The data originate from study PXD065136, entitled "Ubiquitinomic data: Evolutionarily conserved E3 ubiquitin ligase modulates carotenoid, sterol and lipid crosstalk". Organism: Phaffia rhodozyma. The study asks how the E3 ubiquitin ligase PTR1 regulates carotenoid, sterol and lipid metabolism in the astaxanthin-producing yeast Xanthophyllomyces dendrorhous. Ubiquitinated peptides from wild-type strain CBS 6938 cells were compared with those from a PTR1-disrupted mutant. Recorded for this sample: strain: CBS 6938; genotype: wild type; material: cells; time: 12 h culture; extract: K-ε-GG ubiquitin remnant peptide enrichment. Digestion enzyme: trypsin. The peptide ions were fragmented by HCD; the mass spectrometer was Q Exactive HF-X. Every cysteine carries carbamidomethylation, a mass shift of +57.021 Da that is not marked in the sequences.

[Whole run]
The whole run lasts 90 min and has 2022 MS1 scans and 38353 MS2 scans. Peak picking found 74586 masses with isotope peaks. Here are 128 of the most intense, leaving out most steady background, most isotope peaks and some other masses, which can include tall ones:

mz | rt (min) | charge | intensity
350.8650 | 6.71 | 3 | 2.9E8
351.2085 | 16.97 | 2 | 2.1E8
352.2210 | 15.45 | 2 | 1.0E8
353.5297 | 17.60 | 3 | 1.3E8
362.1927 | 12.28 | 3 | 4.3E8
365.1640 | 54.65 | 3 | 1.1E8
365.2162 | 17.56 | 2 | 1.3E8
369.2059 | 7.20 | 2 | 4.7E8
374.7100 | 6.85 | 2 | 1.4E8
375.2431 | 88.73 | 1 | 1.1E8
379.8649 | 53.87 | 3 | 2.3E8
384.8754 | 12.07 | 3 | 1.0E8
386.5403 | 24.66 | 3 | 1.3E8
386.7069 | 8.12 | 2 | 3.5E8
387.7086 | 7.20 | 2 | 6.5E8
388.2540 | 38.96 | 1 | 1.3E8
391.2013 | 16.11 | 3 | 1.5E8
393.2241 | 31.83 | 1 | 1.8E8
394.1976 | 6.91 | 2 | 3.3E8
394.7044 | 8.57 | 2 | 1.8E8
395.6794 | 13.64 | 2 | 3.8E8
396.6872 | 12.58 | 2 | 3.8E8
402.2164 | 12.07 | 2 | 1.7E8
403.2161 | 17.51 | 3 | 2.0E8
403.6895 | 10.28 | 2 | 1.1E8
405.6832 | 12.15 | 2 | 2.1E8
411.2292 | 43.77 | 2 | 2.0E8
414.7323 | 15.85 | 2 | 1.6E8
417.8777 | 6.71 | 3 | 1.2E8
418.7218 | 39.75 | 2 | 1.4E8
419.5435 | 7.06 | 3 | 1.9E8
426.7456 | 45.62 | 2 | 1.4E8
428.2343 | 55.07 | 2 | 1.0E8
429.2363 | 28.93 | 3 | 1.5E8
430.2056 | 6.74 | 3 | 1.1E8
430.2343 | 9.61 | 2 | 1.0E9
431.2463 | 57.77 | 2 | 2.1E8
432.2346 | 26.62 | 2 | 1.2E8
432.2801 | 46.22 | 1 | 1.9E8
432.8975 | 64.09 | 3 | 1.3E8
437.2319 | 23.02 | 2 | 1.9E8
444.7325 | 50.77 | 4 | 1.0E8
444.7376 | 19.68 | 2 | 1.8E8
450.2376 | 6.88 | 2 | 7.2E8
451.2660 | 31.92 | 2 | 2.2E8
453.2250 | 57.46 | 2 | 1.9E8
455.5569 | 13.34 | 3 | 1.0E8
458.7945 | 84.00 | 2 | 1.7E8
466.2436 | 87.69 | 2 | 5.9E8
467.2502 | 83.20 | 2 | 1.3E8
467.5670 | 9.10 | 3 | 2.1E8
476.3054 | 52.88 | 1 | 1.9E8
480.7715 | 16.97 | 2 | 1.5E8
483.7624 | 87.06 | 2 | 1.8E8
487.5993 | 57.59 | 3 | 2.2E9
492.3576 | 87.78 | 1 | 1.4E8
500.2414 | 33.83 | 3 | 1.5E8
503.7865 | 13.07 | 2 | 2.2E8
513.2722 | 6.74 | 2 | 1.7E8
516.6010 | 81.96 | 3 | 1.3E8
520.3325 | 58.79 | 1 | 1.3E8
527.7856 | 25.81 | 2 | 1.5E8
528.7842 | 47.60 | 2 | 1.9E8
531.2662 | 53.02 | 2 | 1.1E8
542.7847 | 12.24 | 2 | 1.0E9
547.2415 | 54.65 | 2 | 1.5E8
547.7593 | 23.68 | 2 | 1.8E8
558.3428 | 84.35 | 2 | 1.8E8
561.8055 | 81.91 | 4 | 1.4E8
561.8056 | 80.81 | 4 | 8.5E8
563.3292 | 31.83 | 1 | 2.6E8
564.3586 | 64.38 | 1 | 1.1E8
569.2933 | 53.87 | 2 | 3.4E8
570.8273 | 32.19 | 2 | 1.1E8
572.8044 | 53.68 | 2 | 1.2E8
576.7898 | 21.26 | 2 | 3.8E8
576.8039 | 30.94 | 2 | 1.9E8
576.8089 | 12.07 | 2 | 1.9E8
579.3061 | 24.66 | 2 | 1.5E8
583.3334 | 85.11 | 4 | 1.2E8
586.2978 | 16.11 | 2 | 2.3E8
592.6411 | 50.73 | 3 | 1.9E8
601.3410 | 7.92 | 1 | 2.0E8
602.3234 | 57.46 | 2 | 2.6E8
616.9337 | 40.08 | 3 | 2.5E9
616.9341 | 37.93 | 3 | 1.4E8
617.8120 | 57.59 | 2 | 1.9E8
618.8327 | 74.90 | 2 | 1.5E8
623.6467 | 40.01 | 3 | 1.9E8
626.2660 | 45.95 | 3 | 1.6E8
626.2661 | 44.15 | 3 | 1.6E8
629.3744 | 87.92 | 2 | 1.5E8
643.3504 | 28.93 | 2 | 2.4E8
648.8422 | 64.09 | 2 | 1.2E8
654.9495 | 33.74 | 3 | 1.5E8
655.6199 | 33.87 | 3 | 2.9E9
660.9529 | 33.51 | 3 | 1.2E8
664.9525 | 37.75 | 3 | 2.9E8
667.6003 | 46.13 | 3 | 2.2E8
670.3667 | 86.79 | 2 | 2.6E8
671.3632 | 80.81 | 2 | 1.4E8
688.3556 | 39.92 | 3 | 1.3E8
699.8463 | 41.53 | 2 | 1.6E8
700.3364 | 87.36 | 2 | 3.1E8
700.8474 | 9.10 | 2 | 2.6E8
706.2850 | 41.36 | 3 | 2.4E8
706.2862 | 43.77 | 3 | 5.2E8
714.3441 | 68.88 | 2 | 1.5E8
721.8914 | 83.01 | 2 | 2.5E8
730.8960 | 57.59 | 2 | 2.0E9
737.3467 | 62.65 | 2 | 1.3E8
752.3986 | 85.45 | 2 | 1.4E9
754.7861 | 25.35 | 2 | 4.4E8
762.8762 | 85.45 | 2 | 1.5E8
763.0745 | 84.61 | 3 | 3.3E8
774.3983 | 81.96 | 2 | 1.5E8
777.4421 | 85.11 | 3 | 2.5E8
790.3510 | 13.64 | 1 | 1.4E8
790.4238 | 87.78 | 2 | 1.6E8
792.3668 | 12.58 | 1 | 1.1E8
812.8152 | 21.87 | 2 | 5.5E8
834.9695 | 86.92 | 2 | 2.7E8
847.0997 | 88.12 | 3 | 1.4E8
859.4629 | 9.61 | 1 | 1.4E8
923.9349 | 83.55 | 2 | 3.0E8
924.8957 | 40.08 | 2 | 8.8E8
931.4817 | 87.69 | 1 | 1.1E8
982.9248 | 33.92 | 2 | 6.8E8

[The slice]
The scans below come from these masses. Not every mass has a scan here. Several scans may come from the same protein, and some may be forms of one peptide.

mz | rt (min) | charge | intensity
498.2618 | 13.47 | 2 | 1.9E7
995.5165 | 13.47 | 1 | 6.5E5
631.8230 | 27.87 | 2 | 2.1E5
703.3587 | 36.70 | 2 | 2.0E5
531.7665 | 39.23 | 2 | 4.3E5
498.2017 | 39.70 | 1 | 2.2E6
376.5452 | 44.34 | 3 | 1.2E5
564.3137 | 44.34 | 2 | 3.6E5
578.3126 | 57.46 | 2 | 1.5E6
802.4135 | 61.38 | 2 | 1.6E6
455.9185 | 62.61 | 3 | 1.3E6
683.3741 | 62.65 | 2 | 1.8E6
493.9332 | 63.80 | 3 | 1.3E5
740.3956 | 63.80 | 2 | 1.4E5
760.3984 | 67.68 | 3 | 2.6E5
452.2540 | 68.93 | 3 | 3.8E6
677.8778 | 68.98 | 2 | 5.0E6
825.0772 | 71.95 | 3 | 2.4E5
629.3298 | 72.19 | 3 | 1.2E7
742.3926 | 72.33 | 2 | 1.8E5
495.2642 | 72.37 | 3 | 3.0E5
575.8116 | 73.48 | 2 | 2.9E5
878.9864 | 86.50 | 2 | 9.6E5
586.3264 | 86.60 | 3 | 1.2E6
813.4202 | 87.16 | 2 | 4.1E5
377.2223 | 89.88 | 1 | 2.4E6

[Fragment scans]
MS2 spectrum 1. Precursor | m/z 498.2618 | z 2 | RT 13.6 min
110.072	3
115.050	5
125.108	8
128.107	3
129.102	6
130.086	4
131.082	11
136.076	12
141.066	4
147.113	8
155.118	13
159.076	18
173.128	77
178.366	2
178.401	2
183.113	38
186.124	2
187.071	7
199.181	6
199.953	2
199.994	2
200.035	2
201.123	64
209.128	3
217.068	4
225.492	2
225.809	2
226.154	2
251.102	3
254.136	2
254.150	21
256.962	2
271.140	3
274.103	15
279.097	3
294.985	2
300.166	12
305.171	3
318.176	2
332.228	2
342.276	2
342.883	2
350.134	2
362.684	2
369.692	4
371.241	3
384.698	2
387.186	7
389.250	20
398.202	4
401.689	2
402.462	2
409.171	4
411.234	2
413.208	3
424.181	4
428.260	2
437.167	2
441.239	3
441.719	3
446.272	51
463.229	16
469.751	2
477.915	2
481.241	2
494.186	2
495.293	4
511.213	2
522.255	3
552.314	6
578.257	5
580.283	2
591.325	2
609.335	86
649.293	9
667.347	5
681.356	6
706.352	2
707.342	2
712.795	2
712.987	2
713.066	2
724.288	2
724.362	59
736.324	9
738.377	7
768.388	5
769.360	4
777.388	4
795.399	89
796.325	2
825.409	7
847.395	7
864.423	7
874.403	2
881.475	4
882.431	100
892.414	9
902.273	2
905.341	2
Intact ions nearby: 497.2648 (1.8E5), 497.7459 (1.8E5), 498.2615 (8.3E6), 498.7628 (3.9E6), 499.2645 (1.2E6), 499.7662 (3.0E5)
Peptide: LSADYGK[GG]K [very high]
Interpreted peaks:
882.431 → y7
795.399 → y6
609.335 → y4
173.128 → a2
201.123 → b2
724.362 → y5
446.272 → y3
183.113 → b2-H2O
254.150 → b3-H2O
389.250 → y2
159.076 → SA internal
463.229 → YGK[GG] internal
274.103 → SAD internal
136.076 → immonium Y
300.166 → GK[GG] internal
131.082 → SA-CO internal
147.113 → y1
187.071 → AD internal
387.186 → b4
864.423 → y7-H2O
129.102 → y1-H2O
578.257 → DYGK[GG] internal
777.388 → y6-H2O
130.086 → y1-NH3
141.066 → SA-H2O internal
398.202 → y6^2
251.102 → DY-CO internal
279.097 → DY internal
441.719 → y7^2
371.241 → y2-H2O
305.171 → y4^2
350.134 → ADY internal
591.325 → y4-H2O
707.342 → y5-NH3
437.167 → SADY internal
706.352 → y5-H2O
362.684 → y5^2
428.260 → y3-H2O

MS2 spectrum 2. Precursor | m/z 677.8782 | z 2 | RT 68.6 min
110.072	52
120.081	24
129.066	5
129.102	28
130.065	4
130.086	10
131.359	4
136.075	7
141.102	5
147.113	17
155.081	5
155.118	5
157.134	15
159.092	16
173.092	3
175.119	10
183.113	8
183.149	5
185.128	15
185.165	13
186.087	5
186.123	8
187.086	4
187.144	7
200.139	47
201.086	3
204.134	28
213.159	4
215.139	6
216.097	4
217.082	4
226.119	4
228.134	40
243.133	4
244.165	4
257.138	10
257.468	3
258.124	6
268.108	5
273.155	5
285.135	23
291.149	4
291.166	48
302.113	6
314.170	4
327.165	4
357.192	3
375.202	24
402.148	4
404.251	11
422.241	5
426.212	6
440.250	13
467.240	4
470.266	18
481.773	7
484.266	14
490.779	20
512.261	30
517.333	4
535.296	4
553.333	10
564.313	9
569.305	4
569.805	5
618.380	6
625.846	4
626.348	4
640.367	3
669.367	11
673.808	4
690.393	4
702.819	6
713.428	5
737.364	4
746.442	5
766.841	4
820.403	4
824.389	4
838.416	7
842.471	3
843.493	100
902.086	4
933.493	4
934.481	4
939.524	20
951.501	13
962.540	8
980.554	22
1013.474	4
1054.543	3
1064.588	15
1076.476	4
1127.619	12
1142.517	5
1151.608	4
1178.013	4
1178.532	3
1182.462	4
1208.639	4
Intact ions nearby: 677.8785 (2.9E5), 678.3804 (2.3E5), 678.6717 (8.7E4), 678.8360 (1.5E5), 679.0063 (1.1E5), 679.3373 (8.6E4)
Peptide: NLFHPQTLISGK [very high]
Interpreted peaks:
843.493 → y8
110.072 → immonium H
291.166 → y3
200.139 → a2
228.134 → b2
512.261 → b4
129.102 → y1-H2O
204.134 → y2
120.081 → immonium F
375.202 → b3
285.135 → FH internal
980.554 → y9
490.779 → y9^2
147.113 → y1
1064.588 → b9
484.266 → a4
951.501 → b8
440.250 → PQTL internal
1127.619 → y10
404.251 → y4
669.367 → p-NH3^2
257.138 → FH-CO internal
553.333 → PQTLI internal
130.086 → y1-NH3
564.313 → y10^2
962.540 → y9-H2O
186.123 → y2-H2O
187.144 → TL-CO internal
481.773 → y9-H2O^2
838.416 → b7
215.139 → TL internal
618.380 → y6
746.442 → y7
273.155 → y3-H2O
226.119 → PQ internal
934.481 → b8-NH3
820.403 → b7-H2O
517.333 → y5
327.165 → PQT internal
933.493 → b8-H2O
1208.639 → b11
640.367 → PQTLIS internal
357.192 → b3-H2O

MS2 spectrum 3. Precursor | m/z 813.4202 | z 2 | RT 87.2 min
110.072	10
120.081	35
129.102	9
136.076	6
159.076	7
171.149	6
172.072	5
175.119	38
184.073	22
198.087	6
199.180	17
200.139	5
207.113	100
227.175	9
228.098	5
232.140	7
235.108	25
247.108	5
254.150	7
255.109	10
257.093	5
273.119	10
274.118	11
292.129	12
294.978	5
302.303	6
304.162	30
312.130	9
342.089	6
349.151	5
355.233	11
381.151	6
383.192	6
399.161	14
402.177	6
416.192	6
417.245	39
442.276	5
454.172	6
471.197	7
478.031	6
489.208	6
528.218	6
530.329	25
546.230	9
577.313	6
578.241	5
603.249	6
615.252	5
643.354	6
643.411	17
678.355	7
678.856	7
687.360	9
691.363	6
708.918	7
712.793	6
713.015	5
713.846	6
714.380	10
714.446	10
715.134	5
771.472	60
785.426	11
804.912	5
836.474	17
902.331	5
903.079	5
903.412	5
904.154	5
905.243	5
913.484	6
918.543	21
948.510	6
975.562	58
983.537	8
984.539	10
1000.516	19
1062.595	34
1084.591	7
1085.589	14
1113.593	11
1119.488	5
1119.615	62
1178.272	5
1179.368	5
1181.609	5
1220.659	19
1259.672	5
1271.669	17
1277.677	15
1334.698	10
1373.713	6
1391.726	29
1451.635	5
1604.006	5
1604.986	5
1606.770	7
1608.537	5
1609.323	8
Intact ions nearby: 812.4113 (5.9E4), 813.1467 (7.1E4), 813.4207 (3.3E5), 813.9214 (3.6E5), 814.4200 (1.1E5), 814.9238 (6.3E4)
Peptide: SFGGGTGSGFGALLLER [very high]
Interpreted peaks:
207.113 → a2
1119.615 → y11
771.472 → y7
975.562 → y9
417.245 → y3
175.119 → y1
120.081 → immonium F
1062.595 → y10
304.162 → y2
1391.726 → y15
530.329 → y4
235.108 → b2
918.543 → y8
1220.659 → y12
199.180 → LL-CO internal
643.411 → y5
1277.677 → y13
292.129 → b3
355.233 → GALL internal
274.118 → b3-H2O
273.119 → GGGT internal
714.446 → y6
1334.698 → y14
227.175 → LL internal
687.360 → y15-H2O^2
546.230 → b7-H2O
159.076 → GT internal
489.208 → b6-H2O
1373.713 → y15-H2O
172.072 → GGG internal
1259.672 → y13-H2O
349.151 → b4

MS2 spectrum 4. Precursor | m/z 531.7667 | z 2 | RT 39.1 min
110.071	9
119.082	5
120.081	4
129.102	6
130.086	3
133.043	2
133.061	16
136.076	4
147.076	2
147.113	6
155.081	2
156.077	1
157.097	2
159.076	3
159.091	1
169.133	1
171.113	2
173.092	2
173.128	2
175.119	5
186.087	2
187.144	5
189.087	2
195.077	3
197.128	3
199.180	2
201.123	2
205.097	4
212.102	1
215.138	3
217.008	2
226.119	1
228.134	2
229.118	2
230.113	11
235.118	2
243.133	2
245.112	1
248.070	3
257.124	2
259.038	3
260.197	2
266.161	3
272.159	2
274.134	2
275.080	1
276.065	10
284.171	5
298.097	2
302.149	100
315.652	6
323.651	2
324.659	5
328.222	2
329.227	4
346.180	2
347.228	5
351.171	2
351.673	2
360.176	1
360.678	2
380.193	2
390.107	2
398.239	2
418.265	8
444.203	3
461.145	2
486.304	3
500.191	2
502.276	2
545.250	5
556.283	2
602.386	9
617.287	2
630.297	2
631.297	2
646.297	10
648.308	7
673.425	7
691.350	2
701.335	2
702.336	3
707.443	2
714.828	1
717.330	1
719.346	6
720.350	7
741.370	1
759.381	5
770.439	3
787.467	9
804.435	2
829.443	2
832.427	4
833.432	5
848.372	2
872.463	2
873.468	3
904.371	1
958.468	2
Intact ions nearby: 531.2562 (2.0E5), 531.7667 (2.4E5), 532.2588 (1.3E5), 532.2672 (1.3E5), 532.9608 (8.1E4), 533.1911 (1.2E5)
Peptide: DCNAAIASIK [very high]
Interpreted peaks:
276.065 → b2
787.467 → y8
602.386 → y6
418.265 → y4
673.425 → y7
129.102 → y1-H2O
147.113 → y1
347.228 → y3
248.070 → a2
130.086 → y1-NH3
770.439 → y8-NH3
390.107 → b3
461.145 → b4
260.197 → y2
133.043 → immonium C(cam)

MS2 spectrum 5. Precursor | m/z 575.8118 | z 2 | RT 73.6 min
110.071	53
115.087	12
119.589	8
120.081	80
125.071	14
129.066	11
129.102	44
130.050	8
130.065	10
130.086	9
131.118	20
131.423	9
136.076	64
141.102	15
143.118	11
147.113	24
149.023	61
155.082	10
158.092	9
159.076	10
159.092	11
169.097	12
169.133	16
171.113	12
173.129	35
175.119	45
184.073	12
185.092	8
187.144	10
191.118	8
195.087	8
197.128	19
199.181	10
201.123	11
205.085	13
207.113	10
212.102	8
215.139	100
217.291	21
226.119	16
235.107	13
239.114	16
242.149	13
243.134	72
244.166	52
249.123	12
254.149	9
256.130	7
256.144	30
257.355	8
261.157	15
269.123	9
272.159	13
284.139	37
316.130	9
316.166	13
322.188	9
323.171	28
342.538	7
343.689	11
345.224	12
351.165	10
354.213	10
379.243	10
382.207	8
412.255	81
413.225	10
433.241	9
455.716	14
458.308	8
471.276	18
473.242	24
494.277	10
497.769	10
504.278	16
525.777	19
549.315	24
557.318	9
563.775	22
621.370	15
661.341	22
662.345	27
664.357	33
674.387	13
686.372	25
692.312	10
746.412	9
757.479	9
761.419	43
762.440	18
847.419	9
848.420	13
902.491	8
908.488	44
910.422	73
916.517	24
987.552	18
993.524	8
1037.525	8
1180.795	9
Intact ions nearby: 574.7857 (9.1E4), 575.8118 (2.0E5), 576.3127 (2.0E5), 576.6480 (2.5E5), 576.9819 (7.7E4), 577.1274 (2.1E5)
Peptide: LEFSVYPAPK [very high]
Interpreted peaks:
215.139 → a2
412.255 → y4
120.081 → immonium F
243.134 → b2
136.076 → immonium Y
244.166 → y2
908.488 → y8
129.102 → y1-H2O
761.419 → y7
147.113 → y1
674.387 → y6
130.086 → y1-NH3
1037.525 → y9

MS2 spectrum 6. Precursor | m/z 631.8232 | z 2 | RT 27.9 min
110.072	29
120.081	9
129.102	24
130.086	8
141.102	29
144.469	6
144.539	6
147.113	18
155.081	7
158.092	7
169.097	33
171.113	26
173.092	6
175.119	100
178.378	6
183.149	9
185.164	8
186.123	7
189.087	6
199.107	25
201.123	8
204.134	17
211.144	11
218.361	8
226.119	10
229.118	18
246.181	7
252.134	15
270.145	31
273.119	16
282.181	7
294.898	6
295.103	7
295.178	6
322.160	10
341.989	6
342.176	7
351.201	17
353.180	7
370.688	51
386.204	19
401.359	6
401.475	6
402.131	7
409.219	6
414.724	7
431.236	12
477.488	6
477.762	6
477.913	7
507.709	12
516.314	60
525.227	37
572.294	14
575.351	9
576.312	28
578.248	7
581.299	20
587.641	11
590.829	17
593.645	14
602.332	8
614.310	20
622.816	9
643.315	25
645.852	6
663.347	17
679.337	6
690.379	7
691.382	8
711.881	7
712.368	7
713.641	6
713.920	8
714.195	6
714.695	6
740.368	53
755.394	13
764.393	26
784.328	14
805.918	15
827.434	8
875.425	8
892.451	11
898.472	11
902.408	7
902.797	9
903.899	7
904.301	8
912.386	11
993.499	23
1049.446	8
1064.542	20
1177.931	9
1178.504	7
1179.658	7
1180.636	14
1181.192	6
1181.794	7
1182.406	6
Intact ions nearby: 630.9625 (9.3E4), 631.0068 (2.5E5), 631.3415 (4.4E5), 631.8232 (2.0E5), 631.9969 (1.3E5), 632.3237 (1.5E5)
Peptide: TPATQTSPQFGK [very high]
Interpreted peaks:
270.145 → b3
576.312 → y5
171.113 → a2
764.393 → y7
199.107 → b2
129.102 → y1-H2O
993.499 → y9
581.299 → y11^2
1064.542 → y10
147.113 → y1
351.201 → y3
204.134 → y2
663.347 → y6
252.134 → b3-H2O
572.294 → y11-H2O^2
892.451 → y8
120.081 → immonium F
622.816 → p-H2O^2
875.425 → y8-NH3
130.086 → y1-NH3
186.123 → y2-H2O
353.180 → b4-H2O

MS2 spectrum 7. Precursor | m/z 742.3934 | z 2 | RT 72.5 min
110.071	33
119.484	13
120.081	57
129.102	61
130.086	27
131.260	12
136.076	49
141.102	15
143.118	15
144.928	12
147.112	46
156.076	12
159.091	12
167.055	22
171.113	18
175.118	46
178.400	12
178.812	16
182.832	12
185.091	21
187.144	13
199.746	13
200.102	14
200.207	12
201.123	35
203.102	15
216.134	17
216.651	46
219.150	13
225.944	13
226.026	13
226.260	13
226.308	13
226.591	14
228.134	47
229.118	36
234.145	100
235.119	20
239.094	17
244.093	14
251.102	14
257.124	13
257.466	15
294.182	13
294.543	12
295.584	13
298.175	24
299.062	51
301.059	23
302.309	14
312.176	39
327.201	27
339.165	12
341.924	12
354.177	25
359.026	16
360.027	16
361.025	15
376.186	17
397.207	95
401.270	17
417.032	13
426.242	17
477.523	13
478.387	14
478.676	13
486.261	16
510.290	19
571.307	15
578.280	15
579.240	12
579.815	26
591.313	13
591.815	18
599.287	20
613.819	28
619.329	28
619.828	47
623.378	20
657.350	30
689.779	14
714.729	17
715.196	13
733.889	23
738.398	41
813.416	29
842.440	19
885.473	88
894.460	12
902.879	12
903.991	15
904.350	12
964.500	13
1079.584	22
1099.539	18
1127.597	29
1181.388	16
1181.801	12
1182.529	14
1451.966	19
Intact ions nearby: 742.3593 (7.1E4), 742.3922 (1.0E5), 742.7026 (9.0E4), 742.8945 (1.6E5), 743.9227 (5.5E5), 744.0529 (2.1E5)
Peptide: LDQK[GG]FDLLYSK [very high]
Interpreted peaks:
234.145 → y2
397.207 → y3
885.473 → y7
129.102 → y1-H2O
120.081 → immonium F
136.076 → immonium Y
619.828 → y9-NH3^2
147.112 → y1
738.398 → y6
229.118 → b2
201.123 → a2
1127.597 → y8
619.329 → y9-H2O^2
130.086 → y1-NH3
733.889 → p-NH3^2
623.378 → y5
510.290 → y4
216.134 → y2-H2O
376.186 → FDL internal
339.165 → b3-H2O

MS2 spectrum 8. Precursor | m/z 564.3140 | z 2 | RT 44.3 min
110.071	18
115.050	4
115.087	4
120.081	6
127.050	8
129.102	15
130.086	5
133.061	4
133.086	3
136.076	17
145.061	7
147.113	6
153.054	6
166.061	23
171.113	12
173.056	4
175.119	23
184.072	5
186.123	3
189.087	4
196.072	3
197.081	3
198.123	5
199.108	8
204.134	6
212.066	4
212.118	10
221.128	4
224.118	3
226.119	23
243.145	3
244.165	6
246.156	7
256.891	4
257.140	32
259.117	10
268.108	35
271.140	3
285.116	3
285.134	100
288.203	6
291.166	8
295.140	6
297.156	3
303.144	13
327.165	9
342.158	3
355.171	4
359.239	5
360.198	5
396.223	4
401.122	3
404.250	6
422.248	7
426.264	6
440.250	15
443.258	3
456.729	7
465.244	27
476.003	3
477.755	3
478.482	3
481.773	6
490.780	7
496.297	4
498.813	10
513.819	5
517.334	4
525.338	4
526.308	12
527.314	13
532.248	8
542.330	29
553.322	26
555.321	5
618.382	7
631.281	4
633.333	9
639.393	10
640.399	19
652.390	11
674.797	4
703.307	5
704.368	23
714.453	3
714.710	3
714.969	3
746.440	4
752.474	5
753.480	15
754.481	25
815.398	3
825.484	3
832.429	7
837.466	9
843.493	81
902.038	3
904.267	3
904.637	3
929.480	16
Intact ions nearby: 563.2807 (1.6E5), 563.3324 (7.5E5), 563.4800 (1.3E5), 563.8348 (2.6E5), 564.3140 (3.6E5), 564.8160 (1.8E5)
Compared with scan 2, this peptide measures about 227.13 Da lighter. Recurring here: scan 2's y2, y3, y4, y5, y6, y7, y8 and y9^2. Moved by the same mass: that scan's b4 to 285.134 (b2 here), b9 to 837.466 (b7 here).
Peptide: FHPQTLISGK [very high]
Interpreted peaks:
285.134 → b2
843.493 → y8
257.140 → a2
110.071 → immonium H
440.250 → PQTL internal
129.102 → y1-H2O
837.466 → b7
327.165 → PQT internal
291.166 → y3
422.248 → y8^2
490.780 → y9^2
618.382 → y6
481.773 → y9-H2O^2
120.081 → immonium F
404.250 → y4
147.113 → y1
204.134 → y2
130.086 → y1-NH3
517.334 → y5
746.440 → y7
825.484 → y8-H2O
186.123 → y2-H2O

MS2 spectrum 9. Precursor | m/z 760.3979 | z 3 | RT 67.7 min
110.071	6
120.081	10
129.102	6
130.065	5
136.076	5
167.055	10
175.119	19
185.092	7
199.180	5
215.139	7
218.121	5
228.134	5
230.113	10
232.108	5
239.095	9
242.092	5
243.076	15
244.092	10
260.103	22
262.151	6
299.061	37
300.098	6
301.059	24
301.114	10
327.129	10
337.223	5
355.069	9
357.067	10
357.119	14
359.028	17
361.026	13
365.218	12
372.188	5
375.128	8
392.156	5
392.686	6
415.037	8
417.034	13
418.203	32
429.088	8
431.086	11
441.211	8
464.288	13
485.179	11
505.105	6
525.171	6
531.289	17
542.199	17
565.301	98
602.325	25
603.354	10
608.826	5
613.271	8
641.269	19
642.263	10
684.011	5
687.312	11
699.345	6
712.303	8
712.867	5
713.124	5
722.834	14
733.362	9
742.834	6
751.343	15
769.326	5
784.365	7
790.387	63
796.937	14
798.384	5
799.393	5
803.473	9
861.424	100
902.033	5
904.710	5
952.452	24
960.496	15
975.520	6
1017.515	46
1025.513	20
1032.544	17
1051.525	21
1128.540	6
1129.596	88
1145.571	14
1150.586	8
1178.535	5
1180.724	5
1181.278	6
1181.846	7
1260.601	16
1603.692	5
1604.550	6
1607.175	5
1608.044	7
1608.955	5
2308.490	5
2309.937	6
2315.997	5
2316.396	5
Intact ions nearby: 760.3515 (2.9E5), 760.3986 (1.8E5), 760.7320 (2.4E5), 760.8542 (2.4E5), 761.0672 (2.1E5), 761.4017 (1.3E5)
Peptide: LGICNEPPAVVPGGDTVK[GG]VSR [very high]
Interpreted peaks:
565.301 → y10^2
1129.596 → y10
952.452 → b9
1051.525 → b10
175.119 → y1
1032.544 → y9
796.937 → y15^2
464.288 → PPAVV internal
365.218 → PPAV internal
687.312 → b6
603.354 → y4
327.129 → PGGD internal
803.473 → y6
1150.586 → b11
784.365 → b7
975.520 → y8
262.151 → y2

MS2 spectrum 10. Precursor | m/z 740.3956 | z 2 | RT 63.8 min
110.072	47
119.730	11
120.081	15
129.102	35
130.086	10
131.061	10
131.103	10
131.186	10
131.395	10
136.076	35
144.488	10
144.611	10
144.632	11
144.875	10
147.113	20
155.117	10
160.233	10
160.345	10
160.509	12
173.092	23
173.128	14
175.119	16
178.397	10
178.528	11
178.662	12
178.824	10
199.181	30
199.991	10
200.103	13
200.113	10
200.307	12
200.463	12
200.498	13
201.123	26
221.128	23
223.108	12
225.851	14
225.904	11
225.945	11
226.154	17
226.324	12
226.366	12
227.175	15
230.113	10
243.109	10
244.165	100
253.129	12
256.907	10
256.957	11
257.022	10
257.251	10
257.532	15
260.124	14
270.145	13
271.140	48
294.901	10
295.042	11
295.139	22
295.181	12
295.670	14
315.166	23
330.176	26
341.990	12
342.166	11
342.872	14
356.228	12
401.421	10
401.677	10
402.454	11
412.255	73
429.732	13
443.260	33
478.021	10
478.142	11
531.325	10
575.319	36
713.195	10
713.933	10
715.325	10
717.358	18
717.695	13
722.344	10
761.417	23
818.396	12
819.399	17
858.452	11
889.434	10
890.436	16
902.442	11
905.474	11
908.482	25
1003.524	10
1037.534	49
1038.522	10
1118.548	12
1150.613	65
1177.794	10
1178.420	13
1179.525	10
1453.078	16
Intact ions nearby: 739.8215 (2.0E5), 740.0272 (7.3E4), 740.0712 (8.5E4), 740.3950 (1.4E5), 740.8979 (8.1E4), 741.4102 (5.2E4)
Compared with scan 5, this peptide measures about 329.17 Da heavier. The peaks in common include scan 5's y1, y2, y4, y7, y8 and y9.
Peptide: SK[GG]LEFSVYPAPK [very high]
Interpreted peaks:
244.165 → y2
412.255 → y4
1150.613 → y10
1037.534 → y9
575.319 → y5
129.102 → y1-H2O
136.076 → immonium Y
443.260 → b3
330.176 → b2
908.482 → y8
761.417 → y7
147.113 → y1
226.154 → y2-H2O
120.081 → immonium F
905.474 → b7
130.086 → y1-NH3

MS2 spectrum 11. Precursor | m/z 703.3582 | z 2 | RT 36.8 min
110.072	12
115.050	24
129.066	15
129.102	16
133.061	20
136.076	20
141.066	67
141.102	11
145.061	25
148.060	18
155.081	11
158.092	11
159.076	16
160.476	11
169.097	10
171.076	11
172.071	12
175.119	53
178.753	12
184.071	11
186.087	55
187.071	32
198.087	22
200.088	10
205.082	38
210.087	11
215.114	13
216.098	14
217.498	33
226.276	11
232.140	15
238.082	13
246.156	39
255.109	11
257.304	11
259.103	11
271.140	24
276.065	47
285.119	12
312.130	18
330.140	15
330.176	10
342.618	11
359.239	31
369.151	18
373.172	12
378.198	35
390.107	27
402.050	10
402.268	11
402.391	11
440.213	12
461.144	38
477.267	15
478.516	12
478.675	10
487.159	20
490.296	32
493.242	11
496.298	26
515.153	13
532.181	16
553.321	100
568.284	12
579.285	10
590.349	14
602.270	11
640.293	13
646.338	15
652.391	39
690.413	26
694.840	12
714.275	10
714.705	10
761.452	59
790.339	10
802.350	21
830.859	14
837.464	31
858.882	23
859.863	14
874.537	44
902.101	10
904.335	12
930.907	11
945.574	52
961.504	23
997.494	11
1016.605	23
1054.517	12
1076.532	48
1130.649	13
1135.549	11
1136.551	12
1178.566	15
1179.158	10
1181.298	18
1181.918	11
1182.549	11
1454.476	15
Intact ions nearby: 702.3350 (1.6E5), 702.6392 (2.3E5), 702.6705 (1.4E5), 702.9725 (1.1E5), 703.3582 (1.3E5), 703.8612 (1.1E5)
Against scan 4, this peptide measures about 343.18 Da heavier. Recurring here: scan 4's b2, b3 and b4. Moved by the same mass: scan 4's y1 to 490.296 (y3 here), y3 to 690.413 (y5 here), y4 to 761.452 (y6 here), y6 to 945.574 (y8 here), y7 to 1016.605 (y9 here).
Peptide: DCNAAIASIK[GG]TK [high]; or DCNAAIASIKTK[GG] [very low]
Interpreted peaks for the leading candidate:
761.452 → y6
945.574 → y8
276.065 → b2
874.537 → y7
461.144 → b4
490.296 → y3
390.107 → b3
690.413 → y5
1016.605 → y9
532.181 → b5
129.102 → y1-H2O
515.153 → b5-NH3
1130.649 → y10
694.840 → p-NH3^2

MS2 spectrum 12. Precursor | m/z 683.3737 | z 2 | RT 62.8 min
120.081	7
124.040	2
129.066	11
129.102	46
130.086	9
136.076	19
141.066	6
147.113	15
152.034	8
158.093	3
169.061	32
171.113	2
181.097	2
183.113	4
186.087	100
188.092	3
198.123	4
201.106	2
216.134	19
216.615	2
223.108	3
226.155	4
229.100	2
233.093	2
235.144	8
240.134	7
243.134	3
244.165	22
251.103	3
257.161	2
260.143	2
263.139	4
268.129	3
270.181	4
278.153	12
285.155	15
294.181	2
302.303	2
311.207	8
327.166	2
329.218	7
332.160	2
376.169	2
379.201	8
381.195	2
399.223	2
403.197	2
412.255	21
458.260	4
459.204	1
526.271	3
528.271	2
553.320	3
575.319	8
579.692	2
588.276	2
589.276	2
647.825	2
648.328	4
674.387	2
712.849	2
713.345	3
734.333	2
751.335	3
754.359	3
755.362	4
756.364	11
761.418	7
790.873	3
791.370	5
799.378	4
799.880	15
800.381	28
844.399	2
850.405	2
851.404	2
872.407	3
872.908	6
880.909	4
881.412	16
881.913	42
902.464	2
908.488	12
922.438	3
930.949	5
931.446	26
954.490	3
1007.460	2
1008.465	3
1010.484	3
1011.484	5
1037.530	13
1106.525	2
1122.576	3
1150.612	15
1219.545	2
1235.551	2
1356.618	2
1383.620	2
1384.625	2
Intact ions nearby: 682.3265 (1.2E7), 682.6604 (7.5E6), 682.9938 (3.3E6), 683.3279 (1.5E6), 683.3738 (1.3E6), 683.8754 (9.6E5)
Relative to scan 10, the neutral mass is about 114.04 Da lighter. The peaks in common include scan 10's y1, y2, y4, y5, y7, y8, y9 and y10. Moved by the same mass: scan 10's b2 to 216.134, b3 to 329.218.
Peptide: SKLEFSVYPAPK [very high]
Interpreted peaks:
129.102 → y1-H2O
244.165 → y2
412.255 → y4
136.076 → immonium Y
216.134 → b2
1150.612 → y10
147.113 → y1
1037.530 → y9
908.488 → y8
130.086 → y1-NH3
575.319 → y5
311.207 → b3-H2O
761.418 → y7
120.081 → immonium F
329.218 → b3
458.260 → b4
198.123 → b2-H2O
226.155 → y2-H2O
526.271 → b9^2
954.490 → b8
1122.576 → b10
674.387 → y6
332.160 → YPA internal

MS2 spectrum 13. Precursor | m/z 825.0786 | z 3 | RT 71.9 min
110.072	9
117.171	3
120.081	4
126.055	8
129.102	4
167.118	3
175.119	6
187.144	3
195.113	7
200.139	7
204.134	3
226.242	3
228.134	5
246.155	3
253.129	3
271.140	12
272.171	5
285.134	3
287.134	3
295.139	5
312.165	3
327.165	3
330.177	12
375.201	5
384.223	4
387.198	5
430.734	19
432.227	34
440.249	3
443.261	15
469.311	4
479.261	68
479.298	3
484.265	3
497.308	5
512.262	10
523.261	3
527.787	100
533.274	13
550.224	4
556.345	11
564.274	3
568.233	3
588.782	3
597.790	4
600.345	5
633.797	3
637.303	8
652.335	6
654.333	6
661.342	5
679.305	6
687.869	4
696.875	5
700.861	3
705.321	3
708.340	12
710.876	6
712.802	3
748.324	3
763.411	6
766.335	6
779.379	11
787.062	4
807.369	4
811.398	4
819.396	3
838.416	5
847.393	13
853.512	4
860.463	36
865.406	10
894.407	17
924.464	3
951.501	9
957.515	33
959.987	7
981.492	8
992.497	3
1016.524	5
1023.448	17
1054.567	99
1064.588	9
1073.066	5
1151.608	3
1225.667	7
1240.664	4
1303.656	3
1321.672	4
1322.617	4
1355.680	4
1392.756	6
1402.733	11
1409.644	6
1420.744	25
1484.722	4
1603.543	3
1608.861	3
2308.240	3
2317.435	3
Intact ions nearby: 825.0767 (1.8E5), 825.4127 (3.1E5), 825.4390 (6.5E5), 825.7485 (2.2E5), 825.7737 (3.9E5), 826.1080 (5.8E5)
Compared with scan 2, the neutral mass is about 1118.47 Da heavier. Recurring here: scan 2's b2, b3, b4, b7, b8 and b9. Moved by the same mass: scan 2's y2 to 1322.617 (y11 here), y3 to 1409.644 (y12 here).
Peptide: NLFHPQTLISGK[GG]EDAANNYAR [very high]
Interpreted peaks:
894.407 → y8
1023.448 → y9
708.340 → y6
779.379 → y7
512.262 → b4
1064.588 → b9
951.501 → b8
110.072 → immonium H
637.303 → y5
981.492 → y17^2
200.139 → a2
1409.644 → y12
175.119 → y1
838.416 → b7
228.134 → b2
375.201 → b3
787.062 → y20^3
1322.617 → y11
120.081 → immonium F
484.265 → a4
705.321 → y12^2
246.155 → y2
1151.608 → b10
819.396 → p-NH3^3
523.261 → y4

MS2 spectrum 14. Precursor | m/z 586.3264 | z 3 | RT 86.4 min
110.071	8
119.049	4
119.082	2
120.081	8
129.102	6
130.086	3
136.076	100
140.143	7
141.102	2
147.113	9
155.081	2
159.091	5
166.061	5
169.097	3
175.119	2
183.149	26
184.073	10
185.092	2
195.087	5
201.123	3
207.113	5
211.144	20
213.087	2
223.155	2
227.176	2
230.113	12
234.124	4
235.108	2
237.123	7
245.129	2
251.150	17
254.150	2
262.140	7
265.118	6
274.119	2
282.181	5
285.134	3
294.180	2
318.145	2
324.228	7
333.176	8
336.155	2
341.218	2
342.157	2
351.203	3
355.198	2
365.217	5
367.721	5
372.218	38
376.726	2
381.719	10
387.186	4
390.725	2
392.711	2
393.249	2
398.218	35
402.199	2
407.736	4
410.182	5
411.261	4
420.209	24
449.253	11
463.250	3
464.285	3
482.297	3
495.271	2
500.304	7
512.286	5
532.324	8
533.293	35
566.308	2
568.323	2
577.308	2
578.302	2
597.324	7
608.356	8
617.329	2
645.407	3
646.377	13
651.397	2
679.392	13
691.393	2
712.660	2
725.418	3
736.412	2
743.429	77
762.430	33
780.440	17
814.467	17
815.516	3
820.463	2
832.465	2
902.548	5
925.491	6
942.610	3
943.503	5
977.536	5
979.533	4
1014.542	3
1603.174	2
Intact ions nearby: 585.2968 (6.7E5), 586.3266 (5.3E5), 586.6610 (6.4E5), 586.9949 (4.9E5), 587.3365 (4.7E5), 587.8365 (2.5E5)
Peptide: IHFPLATYAPILSADK [very high]
Interpreted peaks:
136.076 → immonium Y
743.429 → y7
372.218 → y7^2
533.293 → y5
398.218 → b3
762.430 → b7-H2O
183.149 → PL-CO internal
420.209 → y4
211.144 → PL internal
780.440 → b7
251.150 → b2
814.467 → y8
646.377 → y6
679.392 → b6
381.719 → b7-H2O^2
147.113 → y1
110.071 → immonium H
608.356 → b5
120.081 → immonium F
333.176 → y3
597.324 → PILSAD internal
262.140 → y2
237.123 → TY-CO internal
324.228 → PIL internal
129.102 → y1-H2O
925.491 → b8-H2O
265.118 → TY internal
282.181 → PLA internal
977.536 → y9
943.503 → b8
207.113 → YA-CO internal
411.261 → PILS internal
387.186 → LSAD internal
407.736 → y8^2
285.134 → HF internal
130.086 → y1-NH3
201.123 → LS internal
725.418 → y7-H2O
463.250 → b8-H2O^2
169.097 → AP internal
1014.542 → b9
482.297 → PILSA internal
141.102 → AP-CO internal
651.397 → a6
617.329 → PLATYA internal
235.108 → YA internal
336.155 → ATY internal
390.725 → b7^2
223.155 → a2
245.129 → FP internal
227.176 → IL internal
318.145 → ATY-H2O internal
402.199 → y4-H2O
566.308 → y11-H2O^2
495.271 → b4

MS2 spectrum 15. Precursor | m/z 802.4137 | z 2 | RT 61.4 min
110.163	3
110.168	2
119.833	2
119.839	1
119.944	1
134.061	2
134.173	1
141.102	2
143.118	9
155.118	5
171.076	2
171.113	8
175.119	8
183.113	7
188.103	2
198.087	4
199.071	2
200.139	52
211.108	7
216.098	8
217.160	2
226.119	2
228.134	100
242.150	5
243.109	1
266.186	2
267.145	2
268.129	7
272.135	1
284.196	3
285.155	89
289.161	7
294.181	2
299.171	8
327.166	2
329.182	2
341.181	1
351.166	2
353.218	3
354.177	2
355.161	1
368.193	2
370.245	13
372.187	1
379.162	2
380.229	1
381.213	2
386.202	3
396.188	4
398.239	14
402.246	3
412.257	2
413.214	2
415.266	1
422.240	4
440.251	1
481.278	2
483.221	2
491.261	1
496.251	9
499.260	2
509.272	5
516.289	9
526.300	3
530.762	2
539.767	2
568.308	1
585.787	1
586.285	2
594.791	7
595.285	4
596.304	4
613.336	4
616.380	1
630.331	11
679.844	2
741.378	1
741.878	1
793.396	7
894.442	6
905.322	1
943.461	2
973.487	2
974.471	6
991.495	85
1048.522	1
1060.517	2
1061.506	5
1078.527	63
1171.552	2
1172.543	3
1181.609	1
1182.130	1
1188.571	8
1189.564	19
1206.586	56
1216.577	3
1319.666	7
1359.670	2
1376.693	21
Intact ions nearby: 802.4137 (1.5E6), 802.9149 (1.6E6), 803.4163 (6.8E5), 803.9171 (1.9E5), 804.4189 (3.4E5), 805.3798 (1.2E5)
Peptide: NLGIQSPTYNNLNR [very high]
Interpreted peaks:
228.134 → b2
285.155 → b3
991.495 → y8
1078.527 → y9
1206.586 → y10
200.139 → a2
1376.693 → y12
1189.564 → y10-NH3
398.239 → b4
370.245 → a4
630.331 → y5
496.251 → y8^2
143.118 → LG-CO internal
516.289 → y4
1188.571 → y10-H2O
171.113 → LG internal
175.119 → y1
299.171 → GIQ internal
216.098 → QS internal
793.396 → y6
1319.666 → y11
268.129 → b3-NH3
594.791 → y10-H2O^2
211.108 → b2-NH3
289.161 → y2
894.442 → y7
974.471 → y8-NH3
509.272 → b5-NH3
1061.506 → y9-NH3
242.150 → IQ internal
198.087 → QS-H2O internal
595.285 → y10-NH3^2
596.304 → b6-NH3
613.336 → b6
386.202 → GIQS internal
402.246 → y3
526.300 → b5
284.196 → LGI internal
1060.517 → y9-H2O
1359.670 → y12-NH3
188.103 → QS-CO internal
381.213 → b4-NH3
973.487 → y8-H2O
329.182 → IQS internal
530.762 → y9-H2O^2
379.162 → TYN internal
679.844 → y12-H2O^2
412.257 → LGIQ internal
267.145 → b3-H2O
539.767 → y9^2
499.260 → y4-NH3
380.229 → b4-H2O
272.135 → y2-NH3

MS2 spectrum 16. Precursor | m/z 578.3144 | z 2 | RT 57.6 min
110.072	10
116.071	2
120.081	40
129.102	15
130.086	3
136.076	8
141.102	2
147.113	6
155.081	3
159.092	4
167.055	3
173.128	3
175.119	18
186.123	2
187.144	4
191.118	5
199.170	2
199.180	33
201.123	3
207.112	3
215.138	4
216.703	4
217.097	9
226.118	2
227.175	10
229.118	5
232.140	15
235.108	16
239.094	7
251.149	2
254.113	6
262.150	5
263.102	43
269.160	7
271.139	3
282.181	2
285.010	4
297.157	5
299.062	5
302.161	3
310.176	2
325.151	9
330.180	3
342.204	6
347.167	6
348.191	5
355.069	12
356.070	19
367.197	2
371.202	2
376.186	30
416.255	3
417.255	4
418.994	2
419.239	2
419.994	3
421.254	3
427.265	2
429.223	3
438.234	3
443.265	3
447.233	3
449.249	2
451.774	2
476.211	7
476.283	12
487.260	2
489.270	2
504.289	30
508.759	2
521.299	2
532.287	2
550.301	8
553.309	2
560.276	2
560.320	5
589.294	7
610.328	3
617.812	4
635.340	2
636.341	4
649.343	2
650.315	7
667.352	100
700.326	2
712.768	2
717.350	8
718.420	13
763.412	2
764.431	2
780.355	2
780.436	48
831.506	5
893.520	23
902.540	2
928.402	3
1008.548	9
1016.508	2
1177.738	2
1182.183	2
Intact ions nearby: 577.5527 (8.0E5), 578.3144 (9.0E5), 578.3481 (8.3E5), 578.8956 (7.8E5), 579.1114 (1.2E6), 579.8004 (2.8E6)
Peptide: FDLLYSK[GG]R [very high]
Interpreted peaks:
667.352 → y4
780.436 → y5
263.102 → b2
120.081 → immonium F
199.180 → LL-CO internal
376.186 → b3
504.289 → y3
893.520 → y6
175.119 → y1
235.108 → a2
227.175 → LL internal
1008.548 → y7
136.076 → immonium Y
342.204 → DLL internal
229.118 → DL internal
348.191 → a3
417.255 → y2
330.180 → SK[GG] internal
201.123 → DL-CO internal
487.260 → y3-NH3
649.343 → y4-H2O
489.270 → b4
763.412 → y5-NH3

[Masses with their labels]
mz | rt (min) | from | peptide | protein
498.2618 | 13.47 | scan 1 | LSADYGK[GG]K | Tubulin alpha chain (A0A0F7SGL7)
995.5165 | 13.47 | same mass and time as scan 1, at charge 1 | LSADYGK[GG]K | Tubulin alpha chain (A0A0F7SGL7)
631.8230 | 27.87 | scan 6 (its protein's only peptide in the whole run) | TPATQTSPQFGK | DNA-binding proteins Bright/BRCAA1/RBP1 and related proteins containing BRIGHT domain (A0A0F7SNF1) (rests on one peptide)
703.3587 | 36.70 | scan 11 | DCNAAIASIK[GG]TK (site uncertain) | Tubulin alpha chain (A0A0F7SGL7)
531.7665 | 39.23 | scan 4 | DCNAAIASIK | Tubulin alpha chain (A0A0F7SGL7)
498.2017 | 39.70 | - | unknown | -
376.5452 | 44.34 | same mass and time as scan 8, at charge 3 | FHPQTLISGK | Tubulin alpha chain (A0A0F7SGL7)
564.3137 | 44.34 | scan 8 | FHPQTLISGK | Tubulin alpha chain (A0A0F7SGL7)
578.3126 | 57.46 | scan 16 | FDLLYSK[GG]R | Tubulin alpha chain (A0A0F7SGL7)
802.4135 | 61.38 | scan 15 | NLGIQSPTYNNLNR | Tubulin alpha chain (A0A0F7SGL7)
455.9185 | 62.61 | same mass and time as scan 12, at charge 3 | SKLEFSVYPAPK | Tubulin alpha chain (A0A0F7SGL7)
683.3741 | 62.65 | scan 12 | SKLEFSVYPAPK | Tubulin alpha chain (A0A0F7SGL7)
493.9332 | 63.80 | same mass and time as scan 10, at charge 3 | SK[GG]LEFSVYPAPK | Tubulin alpha chain (A0A0F7SGL7)
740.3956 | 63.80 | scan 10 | SK[GG]LEFSVYPAPK | Tubulin alpha chain (A0A0F7SGL7)
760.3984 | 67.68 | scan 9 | LGICNEPPAVVPGGDTVK[GG]VSR | Tubulin alpha chain (A0A0F7SGL7)
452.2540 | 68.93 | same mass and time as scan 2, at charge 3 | NLFHPQTLISGK | Tubulin alpha chain (A0A0F7SGL7)
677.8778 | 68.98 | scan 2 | NLFHPQTLISGK | Tubulin alpha chain (A0A0F7SGL7)
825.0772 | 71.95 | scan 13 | NLFHPQTLISGK[GG]EDAANNYAR | Tubulin alpha chain (A0A0F7SGL7)
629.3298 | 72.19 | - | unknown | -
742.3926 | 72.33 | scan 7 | LDQK[GG]FDLLYSK | Tubulin alpha chain (A0A0F7SGL7)
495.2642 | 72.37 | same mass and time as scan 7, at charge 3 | LDQK[GG]FDLLYSK | Tubulin alpha chain (A0A0F7SGL7)
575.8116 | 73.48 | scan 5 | LEFSVYPAPK | Tubulin alpha chain (A0A0F7SGL7)
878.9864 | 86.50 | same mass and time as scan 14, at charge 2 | IHFPLATYAPILSADK | Tubulin alpha chain (A0A0F7SGL7)
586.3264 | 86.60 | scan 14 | IHFPLATYAPILSADK | Tubulin alpha chain (A0A0F7SGL7)
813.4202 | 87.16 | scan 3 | SFGGGTGSGFGALLLER | Tubulin alpha chain (A0A0F7SGL7)
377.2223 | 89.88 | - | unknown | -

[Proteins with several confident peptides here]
- Scans 1, 2, 3, 4, 5, 7, 8, 9, 10, 11, 12, 13, 14, 15 and 16: 14 peptides of Tubulin alpha chain (A0A0F7SGL7, Phaffia rhodozyma). These scans cover residues 84-104, 139-175, 215-228, 264-279, 326-337, 352-372 and 390-401 of its 448 residues.